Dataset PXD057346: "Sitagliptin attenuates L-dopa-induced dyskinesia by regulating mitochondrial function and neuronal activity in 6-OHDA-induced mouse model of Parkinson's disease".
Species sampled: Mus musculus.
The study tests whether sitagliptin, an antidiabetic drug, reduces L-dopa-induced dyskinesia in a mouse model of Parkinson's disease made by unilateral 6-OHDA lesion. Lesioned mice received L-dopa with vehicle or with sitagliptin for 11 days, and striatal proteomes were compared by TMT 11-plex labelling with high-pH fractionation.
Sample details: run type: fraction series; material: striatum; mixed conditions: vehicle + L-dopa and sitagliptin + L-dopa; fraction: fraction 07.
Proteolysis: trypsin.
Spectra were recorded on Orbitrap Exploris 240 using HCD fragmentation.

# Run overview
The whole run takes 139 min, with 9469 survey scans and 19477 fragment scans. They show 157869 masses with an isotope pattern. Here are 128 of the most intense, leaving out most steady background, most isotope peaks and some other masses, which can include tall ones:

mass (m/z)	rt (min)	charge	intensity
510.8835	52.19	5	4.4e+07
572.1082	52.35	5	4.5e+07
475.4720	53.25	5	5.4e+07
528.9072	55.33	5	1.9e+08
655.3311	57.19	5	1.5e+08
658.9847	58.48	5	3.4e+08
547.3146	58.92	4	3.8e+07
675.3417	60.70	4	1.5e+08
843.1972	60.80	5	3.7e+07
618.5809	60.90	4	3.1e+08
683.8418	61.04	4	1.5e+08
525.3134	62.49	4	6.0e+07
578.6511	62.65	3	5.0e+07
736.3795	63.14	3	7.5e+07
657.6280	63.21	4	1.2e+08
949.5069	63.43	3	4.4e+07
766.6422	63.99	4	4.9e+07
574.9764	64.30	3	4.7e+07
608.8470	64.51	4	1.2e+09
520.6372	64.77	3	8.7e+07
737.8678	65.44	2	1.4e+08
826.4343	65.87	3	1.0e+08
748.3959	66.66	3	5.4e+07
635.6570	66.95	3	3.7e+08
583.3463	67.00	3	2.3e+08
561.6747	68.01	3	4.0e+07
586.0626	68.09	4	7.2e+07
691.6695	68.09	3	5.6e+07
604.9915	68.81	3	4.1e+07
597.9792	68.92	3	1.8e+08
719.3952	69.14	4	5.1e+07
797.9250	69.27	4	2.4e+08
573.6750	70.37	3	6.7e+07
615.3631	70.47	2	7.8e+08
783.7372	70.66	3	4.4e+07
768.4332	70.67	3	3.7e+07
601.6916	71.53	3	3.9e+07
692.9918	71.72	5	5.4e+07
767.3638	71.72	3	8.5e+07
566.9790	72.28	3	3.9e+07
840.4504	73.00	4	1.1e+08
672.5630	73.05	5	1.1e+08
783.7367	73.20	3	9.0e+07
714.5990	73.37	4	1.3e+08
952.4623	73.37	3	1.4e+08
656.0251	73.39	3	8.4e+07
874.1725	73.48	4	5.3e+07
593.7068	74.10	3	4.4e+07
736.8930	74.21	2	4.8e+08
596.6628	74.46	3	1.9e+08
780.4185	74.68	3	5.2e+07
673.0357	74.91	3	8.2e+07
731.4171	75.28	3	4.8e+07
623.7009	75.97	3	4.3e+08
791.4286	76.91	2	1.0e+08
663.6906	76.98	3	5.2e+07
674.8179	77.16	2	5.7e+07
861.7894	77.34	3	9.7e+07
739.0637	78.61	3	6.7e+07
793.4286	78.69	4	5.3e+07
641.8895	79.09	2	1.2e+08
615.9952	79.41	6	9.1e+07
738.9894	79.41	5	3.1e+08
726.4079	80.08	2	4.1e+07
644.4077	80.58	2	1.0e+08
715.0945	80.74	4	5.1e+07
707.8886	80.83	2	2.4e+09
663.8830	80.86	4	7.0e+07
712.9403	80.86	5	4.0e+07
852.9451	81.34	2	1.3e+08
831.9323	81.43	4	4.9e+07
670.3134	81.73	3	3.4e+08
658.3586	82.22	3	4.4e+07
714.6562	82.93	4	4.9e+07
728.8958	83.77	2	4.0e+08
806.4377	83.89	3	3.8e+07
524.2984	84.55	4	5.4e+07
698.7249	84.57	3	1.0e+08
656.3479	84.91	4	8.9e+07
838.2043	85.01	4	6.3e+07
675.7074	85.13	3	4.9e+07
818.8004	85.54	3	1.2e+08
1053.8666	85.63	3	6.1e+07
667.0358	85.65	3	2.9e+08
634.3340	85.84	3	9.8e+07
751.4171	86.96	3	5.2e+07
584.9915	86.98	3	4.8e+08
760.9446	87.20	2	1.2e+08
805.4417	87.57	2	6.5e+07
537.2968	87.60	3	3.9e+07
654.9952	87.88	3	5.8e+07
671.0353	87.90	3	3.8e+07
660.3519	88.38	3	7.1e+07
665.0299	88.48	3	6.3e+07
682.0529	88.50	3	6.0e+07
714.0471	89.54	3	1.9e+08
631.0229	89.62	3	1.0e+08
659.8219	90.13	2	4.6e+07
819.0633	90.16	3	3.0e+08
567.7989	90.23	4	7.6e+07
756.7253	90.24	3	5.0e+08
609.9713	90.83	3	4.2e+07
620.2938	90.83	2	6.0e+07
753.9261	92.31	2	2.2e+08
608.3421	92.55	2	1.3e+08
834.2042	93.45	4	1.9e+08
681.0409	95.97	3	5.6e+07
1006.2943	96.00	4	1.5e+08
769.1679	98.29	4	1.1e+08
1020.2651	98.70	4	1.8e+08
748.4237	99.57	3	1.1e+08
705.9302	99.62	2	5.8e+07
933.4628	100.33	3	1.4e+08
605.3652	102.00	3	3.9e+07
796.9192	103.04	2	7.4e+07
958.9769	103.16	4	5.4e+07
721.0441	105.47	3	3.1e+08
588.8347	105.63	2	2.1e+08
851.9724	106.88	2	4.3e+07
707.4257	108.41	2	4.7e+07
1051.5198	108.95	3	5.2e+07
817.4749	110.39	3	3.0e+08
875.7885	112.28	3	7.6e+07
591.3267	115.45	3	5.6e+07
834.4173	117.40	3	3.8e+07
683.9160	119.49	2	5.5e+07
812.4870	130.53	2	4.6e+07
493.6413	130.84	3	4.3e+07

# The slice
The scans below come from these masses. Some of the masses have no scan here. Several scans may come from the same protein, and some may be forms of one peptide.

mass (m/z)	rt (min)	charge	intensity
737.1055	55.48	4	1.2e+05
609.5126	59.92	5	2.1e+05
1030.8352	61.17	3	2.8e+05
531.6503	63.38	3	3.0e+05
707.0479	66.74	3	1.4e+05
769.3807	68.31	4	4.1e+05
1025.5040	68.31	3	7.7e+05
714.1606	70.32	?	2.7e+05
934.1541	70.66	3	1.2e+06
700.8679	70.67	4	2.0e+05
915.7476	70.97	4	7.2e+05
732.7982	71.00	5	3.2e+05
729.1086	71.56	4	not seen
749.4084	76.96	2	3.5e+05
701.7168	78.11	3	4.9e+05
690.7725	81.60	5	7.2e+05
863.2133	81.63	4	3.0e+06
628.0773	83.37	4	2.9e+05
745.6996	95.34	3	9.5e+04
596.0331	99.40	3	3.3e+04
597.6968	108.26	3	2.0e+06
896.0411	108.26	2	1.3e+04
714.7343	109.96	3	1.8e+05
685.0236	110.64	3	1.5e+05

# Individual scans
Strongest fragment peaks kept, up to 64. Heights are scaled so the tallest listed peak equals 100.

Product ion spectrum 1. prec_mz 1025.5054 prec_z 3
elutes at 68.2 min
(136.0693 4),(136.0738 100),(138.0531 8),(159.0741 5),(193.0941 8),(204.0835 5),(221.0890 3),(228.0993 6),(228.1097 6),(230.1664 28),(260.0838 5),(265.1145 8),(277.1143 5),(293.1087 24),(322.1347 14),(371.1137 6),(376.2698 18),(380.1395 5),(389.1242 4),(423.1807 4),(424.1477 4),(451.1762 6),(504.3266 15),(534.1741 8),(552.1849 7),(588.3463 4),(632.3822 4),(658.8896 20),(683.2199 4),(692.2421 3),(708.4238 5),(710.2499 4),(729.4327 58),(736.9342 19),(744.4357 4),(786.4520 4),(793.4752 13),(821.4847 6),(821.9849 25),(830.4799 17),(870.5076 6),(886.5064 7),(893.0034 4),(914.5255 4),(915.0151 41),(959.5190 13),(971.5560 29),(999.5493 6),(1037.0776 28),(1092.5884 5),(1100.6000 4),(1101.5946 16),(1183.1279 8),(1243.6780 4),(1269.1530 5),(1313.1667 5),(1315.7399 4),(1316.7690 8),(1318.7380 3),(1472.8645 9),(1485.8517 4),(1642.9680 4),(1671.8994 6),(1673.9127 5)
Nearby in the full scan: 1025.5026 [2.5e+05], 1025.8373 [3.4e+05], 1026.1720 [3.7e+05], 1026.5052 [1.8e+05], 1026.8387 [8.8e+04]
Explained peaks:
  376.2698 y1+ +K[TMT6plex]
  504.3266 y2+ +Q
  632.3822 y3+ +Q
  729.4327 y4+ +P
  830.4799 y5+ +T
  959.5190 y6+ +E
  1316.7690 y7+ +K[TMT6plex]
  658.8896 y7++
  708.4238 y8++ +V
  1472.8645 y9+ +G
  736.9342 y9++
  793.4752 y10++ +L
  1642.9680 y11+ +G
  821.9849 y11++
  886.5064 y12++ +E
  915.0151 y13++ +G
  971.5560 y14++ +L
  1037.0776 y15++ +M
  1101.5946 y16++ +E
  1183.1279 y17++ +Y
  1269.1530 y19++ +GD
  159.0741 b2+ +TG
  322.1347 b3+ +Y
  451.1762 b4+ +E
  710.2499 b7+ +SGD
  1092.5884 y16-H2O++
  692.2421 b7-H2O+
  423.1807 a4+
  193.0941 internal GY-CO
  221.0890 internal GY
  260.0838 internal SGD
  265.1145 internal YE-CO
  293.1087 internal YE
  380.1395 internal YES
  389.1242 internal ESGD
  424.1477 internal YEM
  588.3463 internal K[TMT6plex]ET
  136.0738 immonium Y
  230.1664 tag ion
Match: TGYESGDYEMLGEGLGVK[TMT6plex]ETPQQK[TMT6plex] - 0.99

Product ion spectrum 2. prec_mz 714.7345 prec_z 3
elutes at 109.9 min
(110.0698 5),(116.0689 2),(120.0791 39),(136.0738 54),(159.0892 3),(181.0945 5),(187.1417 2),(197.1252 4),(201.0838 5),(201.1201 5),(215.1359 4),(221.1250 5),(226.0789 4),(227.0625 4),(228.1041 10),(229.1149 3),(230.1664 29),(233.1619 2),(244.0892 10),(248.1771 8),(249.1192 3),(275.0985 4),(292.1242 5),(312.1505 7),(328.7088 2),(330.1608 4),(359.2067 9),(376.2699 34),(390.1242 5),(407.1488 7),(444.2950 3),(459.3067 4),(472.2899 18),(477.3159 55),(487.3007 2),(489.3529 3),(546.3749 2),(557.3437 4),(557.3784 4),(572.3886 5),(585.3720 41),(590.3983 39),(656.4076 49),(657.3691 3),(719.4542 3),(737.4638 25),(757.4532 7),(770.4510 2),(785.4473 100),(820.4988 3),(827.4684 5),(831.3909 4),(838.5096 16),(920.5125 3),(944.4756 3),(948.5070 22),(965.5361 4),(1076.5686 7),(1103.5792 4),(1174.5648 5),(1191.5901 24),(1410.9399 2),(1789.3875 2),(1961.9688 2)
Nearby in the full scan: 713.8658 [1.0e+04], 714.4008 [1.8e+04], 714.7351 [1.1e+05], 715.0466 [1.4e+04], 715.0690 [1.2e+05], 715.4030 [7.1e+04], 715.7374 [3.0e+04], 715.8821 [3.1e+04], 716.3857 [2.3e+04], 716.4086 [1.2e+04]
Explained peaks:
  376.2699 y1+ +K[TMT6plex]
  477.3159 y2+ +T
  590.3983 y3+ +L
  737.4638 y4+ +F
  838.5096 y5+ +T
  359.2067 b1+ +[TMT6plex]-E
  472.2899 b2+ +L
  585.3720 b3+ +L
  656.4076 b4+ +A
  785.4473 b5+ +E
  948.5070 b6+ +Y
  1076.5686 b7+ +Q
  1191.5901 b8+ +D
  459.3067 y2-H2O+
  572.3886 y3-H2O+
  719.4542 y4-H2O+
  820.4988 y5-H2O+
  1174.5648 b8-NH3+
  444.2950 a2+
  557.3784 a3+
  757.4532 a5+
  920.5125 a6+
  187.1417 internal LT-CO
  197.1252 internal LT-H2O
  201.0838 internal AE
  201.1201 internal DL-CO
  215.1359 internal LT
  221.1250 internal TF-CO
  229.1149 internal DL
  244.0892 internal QD
  249.1192 internal TF
  292.1242 internal YQ
  312.1505 internal DLT-H2O
  330.1608 internal DLT
  407.1488 internal YQD
  120.0791 immonium F
  136.0738 immonium Y
  230.1664 tag ion
Match: [TMT6plex]-ELLAEYQDLTFLTK[TMT6plex] - 0.99

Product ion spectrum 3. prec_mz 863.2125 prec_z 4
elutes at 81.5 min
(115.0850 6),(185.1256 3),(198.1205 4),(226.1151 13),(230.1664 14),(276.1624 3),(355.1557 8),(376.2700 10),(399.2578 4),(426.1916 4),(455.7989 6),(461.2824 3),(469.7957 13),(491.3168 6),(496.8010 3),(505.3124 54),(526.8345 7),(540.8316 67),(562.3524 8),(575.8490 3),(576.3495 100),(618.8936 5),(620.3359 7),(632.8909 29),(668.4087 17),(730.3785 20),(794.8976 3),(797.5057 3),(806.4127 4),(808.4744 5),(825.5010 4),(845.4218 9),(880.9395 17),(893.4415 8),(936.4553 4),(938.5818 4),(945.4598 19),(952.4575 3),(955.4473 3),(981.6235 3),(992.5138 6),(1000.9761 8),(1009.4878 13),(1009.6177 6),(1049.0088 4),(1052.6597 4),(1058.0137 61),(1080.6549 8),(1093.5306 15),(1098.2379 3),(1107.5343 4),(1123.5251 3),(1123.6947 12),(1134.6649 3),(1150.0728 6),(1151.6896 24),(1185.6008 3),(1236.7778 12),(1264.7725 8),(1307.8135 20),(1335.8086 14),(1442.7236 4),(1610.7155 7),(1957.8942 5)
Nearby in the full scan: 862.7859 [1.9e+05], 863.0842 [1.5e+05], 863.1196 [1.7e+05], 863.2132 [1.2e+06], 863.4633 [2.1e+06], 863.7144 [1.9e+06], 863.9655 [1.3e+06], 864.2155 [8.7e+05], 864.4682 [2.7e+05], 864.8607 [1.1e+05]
Explained peaks:
  376.2700 y1+ +K[TMT6plex]
  505.3124 y2+ +E
  620.3359 y3+ +D
  806.4127 y4+ +W
  893.4415 y5+ +S
  992.5138 y6+ +V
  1107.5343 y7+ +D
  730.3785 y10++ +PVR
  794.8976 y11++ +E
  845.4218 y12++ +T
  880.9395 y13++ +A
  945.4598 y14++ +E
  1009.4878 y15++ +Q
  1058.0137 y16++ +P
  1093.5306 y17++ +A
  1150.0728 y18++ +L
  1185.6008 y19++ +A
  825.5010 b6+
  938.5818 b7+ +L
  469.7957 b7++
  1009.6177 b8+ +A
  1080.6549 b9+ +A
  540.8316 b9++
  1151.6896 b10+ +A
  576.3495 b10++
  1264.7725 b11+ +L
  632.8909 b11++
  1335.8086 b12+ +A
  668.4087 b12++
  1442.7236 y10-NH3+
  936.4553 y14-H2O++
  1000.9761 y15-NH3++
  1049.0088 y16-H2O++
  808.4744 b6-NH3+
  461.2824 b7-NH3++
  496.8010 b8-NH3++
  1134.6649 b10-NH3+
  797.5057 a6+
  981.6235 a8+
  1052.6597 a9+
  1123.6947 a10+
  1236.7778 a11+
  1307.8135 a12+
  185.1256 internal LA
  198.1205 internal PQ-CO
  226.1151 internal PQ
  355.1557 internal PQE
  426.1916 internal APQE
  230.1664 tag ion
Match: [TMT6plex]-VRPGSVLAAALAPQEATEPVRDVSWDEK[TMT6plex] - 0.99

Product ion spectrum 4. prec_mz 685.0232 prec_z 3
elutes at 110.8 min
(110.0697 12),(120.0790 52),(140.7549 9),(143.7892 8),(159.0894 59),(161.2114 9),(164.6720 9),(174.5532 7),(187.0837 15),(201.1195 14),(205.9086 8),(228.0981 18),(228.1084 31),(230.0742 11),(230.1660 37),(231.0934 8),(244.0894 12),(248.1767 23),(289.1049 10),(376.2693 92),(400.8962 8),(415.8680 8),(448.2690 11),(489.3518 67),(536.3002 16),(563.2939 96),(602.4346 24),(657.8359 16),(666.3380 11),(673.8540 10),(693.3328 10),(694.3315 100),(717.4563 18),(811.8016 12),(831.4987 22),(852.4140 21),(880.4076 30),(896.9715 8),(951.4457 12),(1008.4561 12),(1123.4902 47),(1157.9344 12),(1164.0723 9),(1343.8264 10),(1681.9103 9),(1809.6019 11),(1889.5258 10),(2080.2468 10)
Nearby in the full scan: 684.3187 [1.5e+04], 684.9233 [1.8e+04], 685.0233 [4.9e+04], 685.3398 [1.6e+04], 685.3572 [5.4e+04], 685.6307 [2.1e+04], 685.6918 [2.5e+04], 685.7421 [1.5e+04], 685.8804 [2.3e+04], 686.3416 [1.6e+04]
Explained peaks:
  376.2693 y1+ +K[TMT6plex]
  489.3518 y2+ +L
  602.4346 y3+ +L
  717.4563 y4+ +D
  831.4987 y5+ +N
  448.2690 b2+ +[TMT6plex]-AF
  563.2939 b3+ +D
  694.3315 b4+ +M
  880.4076 b5+ +W
  951.4457 b6+ +A
  1008.4561 b7+ +G
  1123.4902 b8+ +D
  666.3380 a4+
  852.4140 a5+
  230.0742 internal ND
  244.0894 internal AGD
  120.0790 immonium F
  159.0894 immonium W
  230.1660 tag ion
Match: [TMT6plex]-AFDMWAGDVNDLLK[TMT6plex] - 0.99

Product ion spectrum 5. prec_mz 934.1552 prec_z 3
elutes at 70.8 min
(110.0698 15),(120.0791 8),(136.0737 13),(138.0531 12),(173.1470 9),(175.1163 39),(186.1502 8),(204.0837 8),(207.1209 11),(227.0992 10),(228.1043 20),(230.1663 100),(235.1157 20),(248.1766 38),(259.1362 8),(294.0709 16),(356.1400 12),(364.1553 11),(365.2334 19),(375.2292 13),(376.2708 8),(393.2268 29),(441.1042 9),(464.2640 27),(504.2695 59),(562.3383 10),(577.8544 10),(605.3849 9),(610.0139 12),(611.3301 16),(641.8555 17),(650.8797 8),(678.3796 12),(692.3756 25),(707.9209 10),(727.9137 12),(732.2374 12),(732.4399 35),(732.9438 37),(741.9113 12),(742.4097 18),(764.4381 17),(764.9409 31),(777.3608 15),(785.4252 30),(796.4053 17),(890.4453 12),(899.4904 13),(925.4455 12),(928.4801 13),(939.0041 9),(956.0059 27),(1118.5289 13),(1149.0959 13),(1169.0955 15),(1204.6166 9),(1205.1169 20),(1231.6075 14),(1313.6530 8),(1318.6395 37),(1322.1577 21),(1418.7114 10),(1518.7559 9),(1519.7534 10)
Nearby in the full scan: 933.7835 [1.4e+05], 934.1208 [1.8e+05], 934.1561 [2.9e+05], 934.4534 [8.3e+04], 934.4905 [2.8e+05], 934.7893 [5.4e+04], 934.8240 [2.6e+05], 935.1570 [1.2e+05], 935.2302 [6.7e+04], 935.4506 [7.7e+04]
Explained peaks:
  175.1163 y1+ +R
  375.2292 y3+ +VT
  504.2695 y4+ +E
  777.3608 y7+ +SAD
  890.4453 y8+ +L
  1118.5289 y10+ +NN
  1231.6075 y11+ +L
  1318.6395 y12+ +S
  1518.7559 y14+ +TV
  1169.0955 y19++
  1204.6166 y20++ +A
  393.2268 b1+ +[TMT6plex]-Y
  464.2640 b2+ +A
  611.3301 b3+ +F
  796.4053 b5+ +GQ
  925.4455 b6+ +E
  641.8555 b7++ +K[TMT6plex]
  692.3756 b8++ +T
  741.9113 b9++ +V
  785.4252 b10++ +S
  956.0059 b13++ +LNN
  1149.0959 b17++
  259.1362 y2-NH3+
  365.2334 a1+
  928.4801 prec-NH3+++
  120.0791 immonium F
  136.0737 immonium Y
  230.1663 tag ion
  742.4097 b9++ isotope
  1205.1169 y20++ isotope
  1519.7534 y14+ isotope
Match: [TMT6plex]-YAFGQEK[TMT6plex]TVSLNNLSADEVTR - 0.99

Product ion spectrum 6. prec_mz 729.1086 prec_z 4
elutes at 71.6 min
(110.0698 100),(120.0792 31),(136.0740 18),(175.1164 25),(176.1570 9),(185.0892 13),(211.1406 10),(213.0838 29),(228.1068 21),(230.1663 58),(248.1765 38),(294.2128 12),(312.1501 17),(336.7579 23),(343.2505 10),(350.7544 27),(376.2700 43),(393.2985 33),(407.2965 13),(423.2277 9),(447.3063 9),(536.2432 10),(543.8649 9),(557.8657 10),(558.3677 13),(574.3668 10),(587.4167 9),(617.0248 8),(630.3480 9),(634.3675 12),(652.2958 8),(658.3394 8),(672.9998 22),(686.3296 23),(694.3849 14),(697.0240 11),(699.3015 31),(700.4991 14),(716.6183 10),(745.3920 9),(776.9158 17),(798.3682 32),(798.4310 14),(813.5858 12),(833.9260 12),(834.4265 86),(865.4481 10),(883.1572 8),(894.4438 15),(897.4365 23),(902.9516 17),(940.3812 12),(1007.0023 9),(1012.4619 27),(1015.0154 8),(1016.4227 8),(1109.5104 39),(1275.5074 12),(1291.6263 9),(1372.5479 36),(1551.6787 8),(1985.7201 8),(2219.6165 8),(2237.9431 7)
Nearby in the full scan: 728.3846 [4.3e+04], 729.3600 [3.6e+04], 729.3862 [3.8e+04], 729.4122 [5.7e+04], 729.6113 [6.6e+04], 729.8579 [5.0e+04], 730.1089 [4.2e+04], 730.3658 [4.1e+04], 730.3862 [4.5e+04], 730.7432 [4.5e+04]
Explained peaks:
  175.1164 y1+ +R
  536.2432 y4+ +ETM
  699.3015 y5+ +Y
  798.3682 y6+ +V
  897.4365 y7+ +V
  1012.4619 y8+ +D
  1109.5104 y9+ +P
  634.3675 b4+
  894.4438 b6+ +ME
  776.9158 b10++
  834.4265 b11++ +D
  902.9516 b12++ +H
  672.9998 b14+++ +PD
  185.0892 internal PD-CO
  213.0838 internal PD
  312.1501 internal PDV
  110.0698 immonium H
  120.0792 immonium F
  136.0740 immonium Y
  230.1663 tag ion
Match: [TMT6plex]-FLGSMEVK[TMT6plex]SDDHPDVVYETMR - 0.98

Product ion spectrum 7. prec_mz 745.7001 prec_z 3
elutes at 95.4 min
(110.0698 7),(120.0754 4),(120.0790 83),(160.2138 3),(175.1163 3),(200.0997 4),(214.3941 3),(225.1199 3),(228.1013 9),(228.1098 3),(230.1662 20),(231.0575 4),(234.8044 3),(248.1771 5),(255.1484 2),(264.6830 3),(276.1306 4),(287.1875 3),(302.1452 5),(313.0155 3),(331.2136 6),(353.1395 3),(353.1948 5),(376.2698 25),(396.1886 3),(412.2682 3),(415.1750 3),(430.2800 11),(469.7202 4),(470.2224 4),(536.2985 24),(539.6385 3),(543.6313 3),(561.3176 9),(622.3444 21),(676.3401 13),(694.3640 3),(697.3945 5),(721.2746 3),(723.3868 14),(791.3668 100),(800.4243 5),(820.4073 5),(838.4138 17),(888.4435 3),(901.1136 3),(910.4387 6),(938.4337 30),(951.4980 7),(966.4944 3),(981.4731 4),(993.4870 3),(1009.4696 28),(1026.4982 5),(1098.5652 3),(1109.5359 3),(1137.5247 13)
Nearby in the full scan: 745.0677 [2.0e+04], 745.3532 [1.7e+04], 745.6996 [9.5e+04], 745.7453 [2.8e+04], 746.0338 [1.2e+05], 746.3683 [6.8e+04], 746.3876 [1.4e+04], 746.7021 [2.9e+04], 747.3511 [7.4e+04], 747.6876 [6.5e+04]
Explained peaks: nothing assigned
Match: none found

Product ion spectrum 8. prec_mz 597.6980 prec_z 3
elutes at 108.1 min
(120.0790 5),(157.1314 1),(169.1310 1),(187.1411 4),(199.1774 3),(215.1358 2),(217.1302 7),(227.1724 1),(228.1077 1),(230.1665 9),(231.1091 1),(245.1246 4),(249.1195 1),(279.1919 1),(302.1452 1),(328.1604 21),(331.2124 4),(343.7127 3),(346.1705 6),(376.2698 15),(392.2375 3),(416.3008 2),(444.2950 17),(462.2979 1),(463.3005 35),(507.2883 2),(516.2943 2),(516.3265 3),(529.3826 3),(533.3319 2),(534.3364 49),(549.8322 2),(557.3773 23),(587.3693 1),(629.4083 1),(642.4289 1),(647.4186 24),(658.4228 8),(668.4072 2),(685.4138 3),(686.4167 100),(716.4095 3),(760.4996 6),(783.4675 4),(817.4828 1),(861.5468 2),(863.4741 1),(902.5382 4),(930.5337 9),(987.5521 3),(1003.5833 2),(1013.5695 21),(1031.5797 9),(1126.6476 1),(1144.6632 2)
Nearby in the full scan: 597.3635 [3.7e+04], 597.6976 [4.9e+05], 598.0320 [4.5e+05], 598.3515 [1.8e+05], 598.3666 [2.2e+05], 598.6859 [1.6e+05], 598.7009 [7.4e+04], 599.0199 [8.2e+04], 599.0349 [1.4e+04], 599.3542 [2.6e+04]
Explained peaks:
  376.2698 y1+ +K[TMT6plex]
  463.3005 y2+ +S
  534.3364 y3+ +A
  647.4186 y4+ +L
  760.4996 y5+ +L
  861.5468 y6+ +T
  331.2124 b1+ +[TMT6plex]-T
  444.2950 b2+ +L
  557.3773 b3+ +I
  686.4167 b4+ +E
  783.4675 b5+ +P
  930.5337 b6+ +F
  1031.5797 b7+ +T
  1144.6632 b8+ +L
  516.3265 y3-H2O+
  629.4083 y4-H2O+
  668.4072 b4-H2O+
  1013.5695 b7-H2O+
  1126.6476 b8-H2O+
  416.3008 a2+
  529.3826 a3+
  658.4228 a4+
  902.5382 a6+
  1003.5833 a7+
  187.1411 internal TL-CO
  199.1774 internal LI-CO
  215.1358 internal TL
  217.1302 internal PF-CO
  227.1724 internal LI
  231.1091 internal FT-H2O
  245.1246 internal PF
  249.1195 internal FT
  328.1604 internal PFT-H2O
  346.1705 internal PFT
  120.0790 immonium F
  230.1665 tag ion
Match: [TMT6plex]-TLIEPFTLLASK[TMT6plex] - 0.99

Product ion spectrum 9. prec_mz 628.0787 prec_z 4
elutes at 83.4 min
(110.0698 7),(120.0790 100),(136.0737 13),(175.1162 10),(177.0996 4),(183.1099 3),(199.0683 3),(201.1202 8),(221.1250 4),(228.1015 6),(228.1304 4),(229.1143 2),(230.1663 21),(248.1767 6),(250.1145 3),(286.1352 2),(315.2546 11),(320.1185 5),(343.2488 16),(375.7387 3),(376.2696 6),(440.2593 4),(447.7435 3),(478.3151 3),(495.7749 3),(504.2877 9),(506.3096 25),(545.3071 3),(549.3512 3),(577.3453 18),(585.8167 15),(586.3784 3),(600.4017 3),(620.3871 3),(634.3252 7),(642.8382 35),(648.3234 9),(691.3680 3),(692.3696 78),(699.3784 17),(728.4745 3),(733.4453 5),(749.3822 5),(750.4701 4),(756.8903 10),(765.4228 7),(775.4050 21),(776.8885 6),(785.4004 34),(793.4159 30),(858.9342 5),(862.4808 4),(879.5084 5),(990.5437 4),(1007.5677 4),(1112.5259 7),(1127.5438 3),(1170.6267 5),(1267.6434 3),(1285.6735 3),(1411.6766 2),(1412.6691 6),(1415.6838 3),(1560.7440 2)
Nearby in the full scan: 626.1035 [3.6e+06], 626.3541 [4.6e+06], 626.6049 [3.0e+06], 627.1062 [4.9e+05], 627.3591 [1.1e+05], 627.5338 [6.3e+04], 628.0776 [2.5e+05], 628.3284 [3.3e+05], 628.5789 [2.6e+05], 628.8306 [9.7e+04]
Explained peaks:
  175.1162 y1+ +R
  750.4701 y4+ +FAK[TMT6plex]
  375.7387 y4++
  879.5084 y5+ +E
  440.2593 y5++
  1007.5677 y6+ +Q
  504.2877 y6++
  1170.6267 y7+ +Y
  585.8167 y7++
  642.8382 y8++ +N
  699.3784 y9++ +I
  756.8903 y10++ +D
  785.4004 y11++ +G
  858.9342 y12++ +F
  343.2488 b1+ +[TMT6plex]-I
  506.3096 b2+ +Y
  577.3453 b3+ +A
  692.3696 b4+ +D
  793.4159 b5+ +T
  1112.5259 b8+ +FGD
  586.3784 y3-NH3+
  733.4453 y4-NH3+
  862.4808 y5-NH3+
  990.5437 y6-NH3+
  495.7749 y6-NH3++
  1267.6434 y8-NH3+
  634.3252 y8-NH3++
  776.8885 y11-NH3++
  775.4050 b5-H2O+
  315.2546 a1+
  478.3151 a2+
  549.3512 a3+
  765.4228 a5+
  201.1202 internal DI-CO
  228.1304 internal IN
  229.1143 internal DI
  286.1352 internal GDI
  320.1185 internal FGD
  120.0790 immonium F
  136.0737 immonium Y
  230.1663 tag ion
Match: [TMT6plex]-IYADTFGDINYQEFAK[TMT6plex]R - 0.90

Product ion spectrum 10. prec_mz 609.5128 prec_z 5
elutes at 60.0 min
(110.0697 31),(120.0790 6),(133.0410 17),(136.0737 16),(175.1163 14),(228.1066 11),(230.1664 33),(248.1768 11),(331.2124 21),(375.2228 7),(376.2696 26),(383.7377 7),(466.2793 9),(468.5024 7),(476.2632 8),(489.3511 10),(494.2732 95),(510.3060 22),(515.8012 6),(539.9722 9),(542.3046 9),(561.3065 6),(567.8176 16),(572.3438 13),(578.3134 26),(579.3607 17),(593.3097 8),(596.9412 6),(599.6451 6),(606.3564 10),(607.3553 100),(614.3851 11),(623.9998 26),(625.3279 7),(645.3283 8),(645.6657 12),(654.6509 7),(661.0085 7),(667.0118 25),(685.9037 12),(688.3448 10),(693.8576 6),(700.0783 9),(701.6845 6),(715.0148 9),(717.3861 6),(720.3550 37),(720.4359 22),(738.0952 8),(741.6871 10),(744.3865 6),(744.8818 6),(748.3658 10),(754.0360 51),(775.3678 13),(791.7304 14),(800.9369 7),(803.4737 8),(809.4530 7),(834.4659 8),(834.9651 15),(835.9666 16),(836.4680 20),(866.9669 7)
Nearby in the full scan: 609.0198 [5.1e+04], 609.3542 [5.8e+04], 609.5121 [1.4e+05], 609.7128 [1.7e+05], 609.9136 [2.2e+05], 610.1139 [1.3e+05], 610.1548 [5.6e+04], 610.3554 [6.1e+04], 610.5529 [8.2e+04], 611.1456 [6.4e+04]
Explained peaks:
  175.1163 y1+ +R
  383.7377 y4++ +YAK[TMT6plex]
  542.3046 y7++ +GIM[Oxidation]
  561.3065 y12+++
  599.6451 y13+++ +D
  645.3283 y14+++ +H
  688.3448 y15+++ +E
  741.6871 y16+++ +C[Carbamidomethyl]
  775.3678 y17+++ +T
  331.2124 b1+ +[TMT6plex]-T
  494.2732 b2+ +Y
  607.3553 b3+ +I
  720.4359 b4+ +L
  375.2228 y4-NH3++
  510.3060 y7-CH4SO++
  476.2632 b2-H2O+
  803.4737 b5-H2O+
  466.2793 a2+
  579.3607 a3+
  110.0697 immonium H
  133.0410 immonium C(cam)
  136.0737 immonium Y
  230.1664 tag ion
  645.6657 y14+++ isotope
Match: [TMT6plex]-TYILTC[Carbamidomethyl]EHDVLRDDGIM[Oxidation]YAK[TMT6plex]R - 0.99

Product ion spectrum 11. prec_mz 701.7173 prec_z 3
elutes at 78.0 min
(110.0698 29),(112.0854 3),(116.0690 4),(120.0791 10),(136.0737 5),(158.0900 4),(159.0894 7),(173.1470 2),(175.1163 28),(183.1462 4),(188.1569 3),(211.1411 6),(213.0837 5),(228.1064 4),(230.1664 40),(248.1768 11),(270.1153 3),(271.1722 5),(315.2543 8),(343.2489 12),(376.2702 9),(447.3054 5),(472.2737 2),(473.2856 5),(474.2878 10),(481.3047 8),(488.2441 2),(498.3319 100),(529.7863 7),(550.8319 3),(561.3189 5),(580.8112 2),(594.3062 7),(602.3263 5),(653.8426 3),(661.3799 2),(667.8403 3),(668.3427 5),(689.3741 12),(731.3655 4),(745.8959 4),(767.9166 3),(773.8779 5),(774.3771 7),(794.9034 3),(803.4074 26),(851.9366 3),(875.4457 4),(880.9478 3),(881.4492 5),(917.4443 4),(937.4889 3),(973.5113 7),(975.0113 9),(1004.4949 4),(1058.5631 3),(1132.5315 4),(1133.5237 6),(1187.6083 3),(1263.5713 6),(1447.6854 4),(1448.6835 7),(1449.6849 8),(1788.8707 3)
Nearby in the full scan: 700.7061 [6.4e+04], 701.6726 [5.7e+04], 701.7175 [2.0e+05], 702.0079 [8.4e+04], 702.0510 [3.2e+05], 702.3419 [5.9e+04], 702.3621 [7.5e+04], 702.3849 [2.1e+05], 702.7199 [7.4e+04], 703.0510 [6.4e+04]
Explained peaks:
  175.1163 y1+ +R
  498.3319 y4+ +PLL
  880.9478 y12++
  343.2489 b1+ +[TMT6plex]-I
  474.2878 b2+ +M
  561.3189 b3+ +S
  689.3741 b4+ +Q
  875.4457 b5+ +W
  1004.4949 b6+ +E
  1133.5237 b7+ +E
  745.8959 b8++ +K[TMT6plex]
  803.4074 b9++ +D
  851.9366 b10++ +P
  158.0900 y1-NH3+
  271.1722 y2-NH3+
  481.3047 y4-NH3+
  315.2543 a1+
  661.3799 a4+
  183.1462 internal PL-CO
  211.1411 internal PL
  213.0837 internal DP
  473.2856 internal K[TMT6plex]D
  602.3263 internal EK[TMT6plex]D
  731.3655 internal EEK[TMT6plex]D
  112.0854 immonium R-NH3
  159.0894 immonium W
  230.1664 tag ion
  881.4492 y12++ isotope
Match: [TMT6plex]-IMSQWEEK[TMT6plex]DPLLR - 0.99

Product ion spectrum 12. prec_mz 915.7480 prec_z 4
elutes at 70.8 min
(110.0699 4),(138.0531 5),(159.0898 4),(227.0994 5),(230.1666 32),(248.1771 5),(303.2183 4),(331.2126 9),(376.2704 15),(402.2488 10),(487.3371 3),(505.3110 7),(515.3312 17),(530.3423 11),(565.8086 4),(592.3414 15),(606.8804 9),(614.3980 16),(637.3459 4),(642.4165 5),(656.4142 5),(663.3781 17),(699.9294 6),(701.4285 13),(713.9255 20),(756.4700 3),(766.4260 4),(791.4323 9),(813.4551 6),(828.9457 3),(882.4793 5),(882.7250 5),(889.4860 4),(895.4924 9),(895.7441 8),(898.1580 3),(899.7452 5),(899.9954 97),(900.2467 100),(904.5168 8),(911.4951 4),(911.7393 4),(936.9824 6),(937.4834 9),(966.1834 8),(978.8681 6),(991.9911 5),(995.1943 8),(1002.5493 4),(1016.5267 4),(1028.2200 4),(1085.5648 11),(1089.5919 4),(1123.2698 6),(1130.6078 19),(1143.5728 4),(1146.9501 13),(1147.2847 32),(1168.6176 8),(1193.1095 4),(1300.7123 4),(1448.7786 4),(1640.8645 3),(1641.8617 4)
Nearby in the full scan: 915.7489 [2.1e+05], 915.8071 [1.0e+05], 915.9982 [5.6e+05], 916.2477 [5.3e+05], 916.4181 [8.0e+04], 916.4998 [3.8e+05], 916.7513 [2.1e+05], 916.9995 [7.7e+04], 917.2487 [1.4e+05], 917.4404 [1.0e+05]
Explained peaks:
  376.2704 y1+ +K[TMT6plex]
  505.3110 y2+ +E
  592.3414 y3+ +S
  663.3781 y4+ +A
  791.4323 y5+ +Q
  904.5168 y6+ +L
  1130.6078 y8+ +PE
  565.8086 y8++
  1300.7123 y10+ +GI
  828.9457 y13++ +RAE
  936.9824 y15++ +SE
  331.2126 b1+ +[TMT6plex]-T
  402.2488 b2+ +A
  515.3312 b3+ +L
  614.3980 b4+ +V
  701.4285 b5+ +S
  606.8804 b8++ +PGK[TMT6plex]
  656.4142 b9++ +V
  713.9255 b10++ +D
  1002.5493 b15++
  1016.5267 y7-NH3+
  303.2183 a1+
  487.3371 a3+
  899.7452 prec-CH4SO++++
  911.4951 prec-NH3++++
  230.1666 tag ion
  911.7393 prec-NH3++++ isotope
  937.4834 y15++ isotope
Match: [TMT6plex]-TALVSPGK[TMT6plex]VDLM[Oxidation]TSERAEGIPELQASEK[TMT6plex] - 0.99

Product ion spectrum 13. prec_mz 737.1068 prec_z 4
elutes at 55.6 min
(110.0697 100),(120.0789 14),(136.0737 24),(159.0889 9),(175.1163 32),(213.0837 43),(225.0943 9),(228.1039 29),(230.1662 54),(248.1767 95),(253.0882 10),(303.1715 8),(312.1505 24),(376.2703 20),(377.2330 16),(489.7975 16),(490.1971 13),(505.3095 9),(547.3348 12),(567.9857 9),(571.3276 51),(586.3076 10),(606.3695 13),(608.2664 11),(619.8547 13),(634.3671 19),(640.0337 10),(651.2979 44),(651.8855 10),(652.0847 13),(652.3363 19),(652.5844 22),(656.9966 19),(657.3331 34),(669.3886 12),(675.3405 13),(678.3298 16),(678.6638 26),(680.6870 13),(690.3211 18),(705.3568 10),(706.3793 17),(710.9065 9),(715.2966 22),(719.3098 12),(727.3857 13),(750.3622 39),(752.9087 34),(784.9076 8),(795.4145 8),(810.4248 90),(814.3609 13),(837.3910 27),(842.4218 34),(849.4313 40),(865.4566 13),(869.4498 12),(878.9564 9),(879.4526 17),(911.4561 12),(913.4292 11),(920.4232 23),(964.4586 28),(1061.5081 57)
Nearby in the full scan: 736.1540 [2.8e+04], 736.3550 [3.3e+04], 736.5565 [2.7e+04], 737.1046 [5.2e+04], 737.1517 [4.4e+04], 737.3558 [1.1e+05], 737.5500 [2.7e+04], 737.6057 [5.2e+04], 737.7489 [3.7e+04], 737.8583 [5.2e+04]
Explained peaks:
  175.1163 y1+ +R
  715.2966 y5+
  814.3609 y6+ +V
  913.4292 y7+ +V
  377.2330 b1+ +[TMT6plex]-F
  547.3348 b3+ +LG
  634.3671 b4+ +S
  784.9076 b10++
  842.4218 b11++ +D
  678.3298 b14+++ +HPD
  651.2979 y5-CH4SO+
  750.3622 y6-CH4SO+
  849.4313 y7-CH4SO+
  964.4586 y8-CH4SO+
  1061.5081 y9-CH4SO+
  606.3695 a4+
  312.1505 internal PDV
  675.3405 internal K[TMT6plex]SDD
  110.0697 immonium H
  120.0789 immonium F
  136.0737 immonium Y
  230.1662 tag ion
  678.6638 b14+++ isotope
Match: [TMT6plex]-FLGSM[Oxidation]EVK[TMT6plex]SDDHPDVVYETM[Oxidation]R - 0.90

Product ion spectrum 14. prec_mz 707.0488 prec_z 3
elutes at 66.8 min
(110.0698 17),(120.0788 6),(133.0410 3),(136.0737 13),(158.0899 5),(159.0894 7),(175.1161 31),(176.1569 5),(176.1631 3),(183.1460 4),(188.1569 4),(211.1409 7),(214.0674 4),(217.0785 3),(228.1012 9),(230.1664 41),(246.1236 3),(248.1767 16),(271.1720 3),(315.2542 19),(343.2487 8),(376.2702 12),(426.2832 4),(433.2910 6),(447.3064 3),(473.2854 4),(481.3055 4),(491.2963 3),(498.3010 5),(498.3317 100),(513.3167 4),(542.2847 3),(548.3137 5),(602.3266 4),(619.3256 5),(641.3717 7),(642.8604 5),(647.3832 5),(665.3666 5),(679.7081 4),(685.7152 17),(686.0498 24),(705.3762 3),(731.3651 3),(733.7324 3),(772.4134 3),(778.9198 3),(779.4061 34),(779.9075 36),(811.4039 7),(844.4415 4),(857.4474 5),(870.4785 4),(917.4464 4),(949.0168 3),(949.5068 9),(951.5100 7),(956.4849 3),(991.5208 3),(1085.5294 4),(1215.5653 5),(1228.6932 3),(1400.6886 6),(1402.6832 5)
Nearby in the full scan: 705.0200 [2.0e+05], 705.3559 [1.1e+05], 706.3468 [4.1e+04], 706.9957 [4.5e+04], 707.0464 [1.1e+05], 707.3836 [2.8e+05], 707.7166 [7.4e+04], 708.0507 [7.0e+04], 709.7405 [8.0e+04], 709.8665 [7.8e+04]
Compared with scan 11, this peptide measures about 15.99 Da heavier. Shared peaks include that scan's b1+, y1+ and y4+. Moved by the same mass, divided by the ion's charge: scan 11's b9++ to 811.4039.
Explained peaks:
  175.1161 y1+ +R
  498.3317 y4+ +PLL
  1228.6932 y8+
  343.2487 b1+ +[TMT6plex]-I
  811.4039 b9++
  158.0899 y1-NH3+
  271.1720 y2-NH3+
  481.3055 y4-NH3+
  426.2832 b2-CH4SO+
  513.3167 b3-CH4SO+
  641.3717 b4-CH4SO+
  956.4849 b6-CH4SO+
  1085.5294 b7-CH4SO+
  315.2542 a1+
  685.7152 prec-CH4SO+++
  602.3266 internal EK[TMT6plex]D
  731.3651 internal EEK[TMT6plex]D
  159.0894 immonium W
  230.1664 tag ion
  686.0498 prec-CH4SO+++ isotope
Match: [TMT6plex]-IM[Oxidation]SQWEEK[TMT6plex]DPLLR - 0.90

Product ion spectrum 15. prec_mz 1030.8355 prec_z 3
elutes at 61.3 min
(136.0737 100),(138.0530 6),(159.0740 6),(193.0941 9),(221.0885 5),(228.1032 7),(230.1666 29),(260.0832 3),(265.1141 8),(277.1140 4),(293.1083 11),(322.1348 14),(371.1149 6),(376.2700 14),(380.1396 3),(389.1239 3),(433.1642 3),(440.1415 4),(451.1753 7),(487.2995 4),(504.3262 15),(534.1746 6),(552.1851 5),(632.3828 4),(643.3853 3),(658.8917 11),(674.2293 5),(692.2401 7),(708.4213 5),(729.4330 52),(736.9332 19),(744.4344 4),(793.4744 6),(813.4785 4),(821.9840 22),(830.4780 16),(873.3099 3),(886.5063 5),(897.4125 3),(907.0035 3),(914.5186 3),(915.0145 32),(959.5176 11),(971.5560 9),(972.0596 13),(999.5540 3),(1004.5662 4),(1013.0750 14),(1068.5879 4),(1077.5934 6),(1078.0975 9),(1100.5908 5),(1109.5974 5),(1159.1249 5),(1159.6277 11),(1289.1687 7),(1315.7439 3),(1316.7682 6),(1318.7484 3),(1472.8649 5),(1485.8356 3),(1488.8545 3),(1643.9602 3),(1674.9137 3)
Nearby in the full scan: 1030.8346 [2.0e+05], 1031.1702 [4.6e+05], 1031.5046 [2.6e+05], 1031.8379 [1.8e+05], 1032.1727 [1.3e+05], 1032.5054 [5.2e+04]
Against scan 1, the neutral mass is about 15.99 Da heavier. Shared peaks include scan 1's y8++, y9+, y9++, y10++, y11++, y12++, y13++ and y14++. Moved by the same mass, divided by the ion's charge: that scan's y16++ to 1109.5974.
Explained peaks:
  376.2700 y1+ +K[TMT6plex]
  504.3262 y2+ +Q
  632.3828 y3+ +Q
  729.4330 y4+ +P
  830.4780 y5+ +T
  959.5176 y6+ +E
  1316.7682 y7+ +K[TMT6plex]
  658.8917 y7++
  708.4213 y8++ +V
  1472.8649 y9+ +G
  736.9332 y9++
  793.4744 y10++ +L
  821.9840 y11++ +G
  886.5063 y12++ +E
  915.0145 y13++ +G
  971.5560 y14++ +L
  1109.5974 y16++ +EM[Oxidation]
  159.0740 b2+ +TG
  322.1348 b3+ +Y
  451.1753 b4+ +E
  873.3099 b8+
  487.2995 y2-NH3+
  813.4785 y11-NH3++
  1077.5934 y16-CH4SO++
  1100.5908 y16-H2O++
  433.1642 b4-H2O+
  692.2401 b7-H2O+
  193.0941 internal GY-CO
  221.0885 internal GY
  260.0832 internal SGD
  265.1141 internal YE-CO
  293.1083 internal YE
  380.1396 internal YES
  389.1239 internal ESGD
  440.1415 internal YEM[Oxidation]
  643.3853 internal GVK[TMT6plex]E
  136.0737 immonium Y
  230.1666 tag ion
  972.0596 y14++ isotope
  1078.0975 y16-CH4SO++ isotope
Match: TGYESGDYEM[Oxidation]LGEGLGVK[TMT6plex]ETPQQK[TMT6plex] - 0.99

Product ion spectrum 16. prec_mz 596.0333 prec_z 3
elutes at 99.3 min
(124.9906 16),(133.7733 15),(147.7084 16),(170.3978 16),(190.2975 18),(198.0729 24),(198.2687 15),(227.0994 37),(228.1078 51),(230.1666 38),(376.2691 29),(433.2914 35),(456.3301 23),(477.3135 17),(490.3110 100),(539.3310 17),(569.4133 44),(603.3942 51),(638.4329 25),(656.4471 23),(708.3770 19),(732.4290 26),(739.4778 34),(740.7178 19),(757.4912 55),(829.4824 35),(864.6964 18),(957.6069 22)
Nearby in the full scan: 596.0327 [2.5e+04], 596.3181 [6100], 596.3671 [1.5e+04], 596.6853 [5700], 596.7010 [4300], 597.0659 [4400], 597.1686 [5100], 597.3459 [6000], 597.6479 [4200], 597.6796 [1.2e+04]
Explained peaks:
  376.2691 y1+ +K[TMT6plex]
  433.2914 y2+ +G
  490.3110 y3+ +G
  603.3942 y4+ +L
  732.4290 y5+ +E
  829.4824 y6+ +P
  456.3301 b2+ +[TMT6plex]-LL
  569.4133 b3+ +L
  656.4471 b4+ +S
  757.4912 b5+ +T
  957.6069 b7+ +LS
  638.4329 b4-H2O+
  739.4778 b5-H2O+
  227.0994 internal PE
  230.1666 tag ion
Match: [TMT6plex]-LLLSTLSPELGGK[TMT6plex] - 0.99

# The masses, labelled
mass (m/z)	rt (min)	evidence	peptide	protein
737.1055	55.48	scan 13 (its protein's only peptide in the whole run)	[TMT6plex]-FLGSM[Oxidation]EVK[TMT6plex]SDDHPDVVYETM[Oxidation]R	Appl1 (rests on one peptide)
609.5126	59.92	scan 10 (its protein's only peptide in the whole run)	[TMT6plex]-TYILTC[Carbamidomethyl]EHDVLRDDGIM[Oxidation]YAK[TMT6plex]R	Nceh1 (rests on one peptide)
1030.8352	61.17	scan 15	TGYESGDYEM[Oxidation]LGEGLGVK[TMT6plex]ETPQQK[TMT6plex]	Dctn2
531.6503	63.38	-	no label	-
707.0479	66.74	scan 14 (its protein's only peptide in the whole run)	[TMT6plex]-IM[Oxidation]SQWEEK[TMT6plex]DPLLR	Dennd5b (rests on one peptide)
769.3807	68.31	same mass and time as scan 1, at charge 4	TGYESGDYEMLGEGLGVK[TMT6plex]ETPQQK[TMT6plex]	Dctn2
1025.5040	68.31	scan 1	TGYESGDYEMLGEGLGVK[TMT6plex]ETPQQK[TMT6plex]	Dctn2
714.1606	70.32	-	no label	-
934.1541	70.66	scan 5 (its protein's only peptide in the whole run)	[TMT6plex]-YAFGQEK[TMT6plex]TVSLNNLSADEVTR	Ndufa2 (rests on one peptide)
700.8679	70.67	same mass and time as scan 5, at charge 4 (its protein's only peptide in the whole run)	[TMT6plex]-YAFGQEK[TMT6plex]TVSLNNLSADEVTR	Ndufa2 (rests on one peptide)
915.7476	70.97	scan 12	[TMT6plex]-TALVSPGK[TMT6plex]VDLM[Oxidation]TSERAEGIPELQASEK[TMT6plex]	Gprin1
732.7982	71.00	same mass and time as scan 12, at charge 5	[TMT6plex]-TALVSPGK[TMT6plex]VDLM[Oxidation]TSERAEGIPELQASEK[TMT6plex]	Gprin1
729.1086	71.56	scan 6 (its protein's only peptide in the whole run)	[TMT6plex]-FLGSMEVK[TMT6plex]SDDHPDVVYETMR	Appl1 (rests on one peptide)
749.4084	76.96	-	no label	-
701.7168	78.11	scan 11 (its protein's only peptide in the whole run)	[TMT6plex]-IMSQWEEK[TMT6plex]DPLLR	Dennd5b (rests on one peptide)
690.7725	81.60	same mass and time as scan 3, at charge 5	[TMT6plex]-VRPGSVLAAALAPQEATEPVRDVSWDEK[TMT6plex]	Gprin1
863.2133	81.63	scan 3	[TMT6plex]-VRPGSVLAAALAPQEATEPVRDVSWDEK[TMT6plex]	Gprin1
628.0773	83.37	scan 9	[TMT6plex]-IYADTFGDINYQEFAK[TMT6plex]R	Eftud2
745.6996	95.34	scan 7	no label	-
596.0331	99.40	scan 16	[TMT6plex]-LLLSTLSPELGGK[TMT6plex]	Mag
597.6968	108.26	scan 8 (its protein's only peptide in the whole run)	[TMT6plex]-TLIEPFTLLASK[TMT6plex]	Nkiras1 (rests on one peptide)
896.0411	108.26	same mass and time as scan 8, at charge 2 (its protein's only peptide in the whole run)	[TMT6plex]-TLIEPFTLLASK[TMT6plex]	Nkiras1 (rests on one peptide)
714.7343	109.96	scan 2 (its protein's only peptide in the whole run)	[TMT6plex]-ELLAEYQDLTFLTK[TMT6plex]	Cib1 (rests on one peptide)
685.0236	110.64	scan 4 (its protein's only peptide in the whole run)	[TMT6plex]-AFDMWAGDVNDLLK[TMT6plex]	Fam3a (rests on one peptide)

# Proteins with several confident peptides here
- Scans 3 and 12: 2 peptides of G protein-regulated inducer of neurite outgrowth 1 (Gprin1, Q3UNH4). These scans cover residues 515-542 and 813-840 of its 932 residues.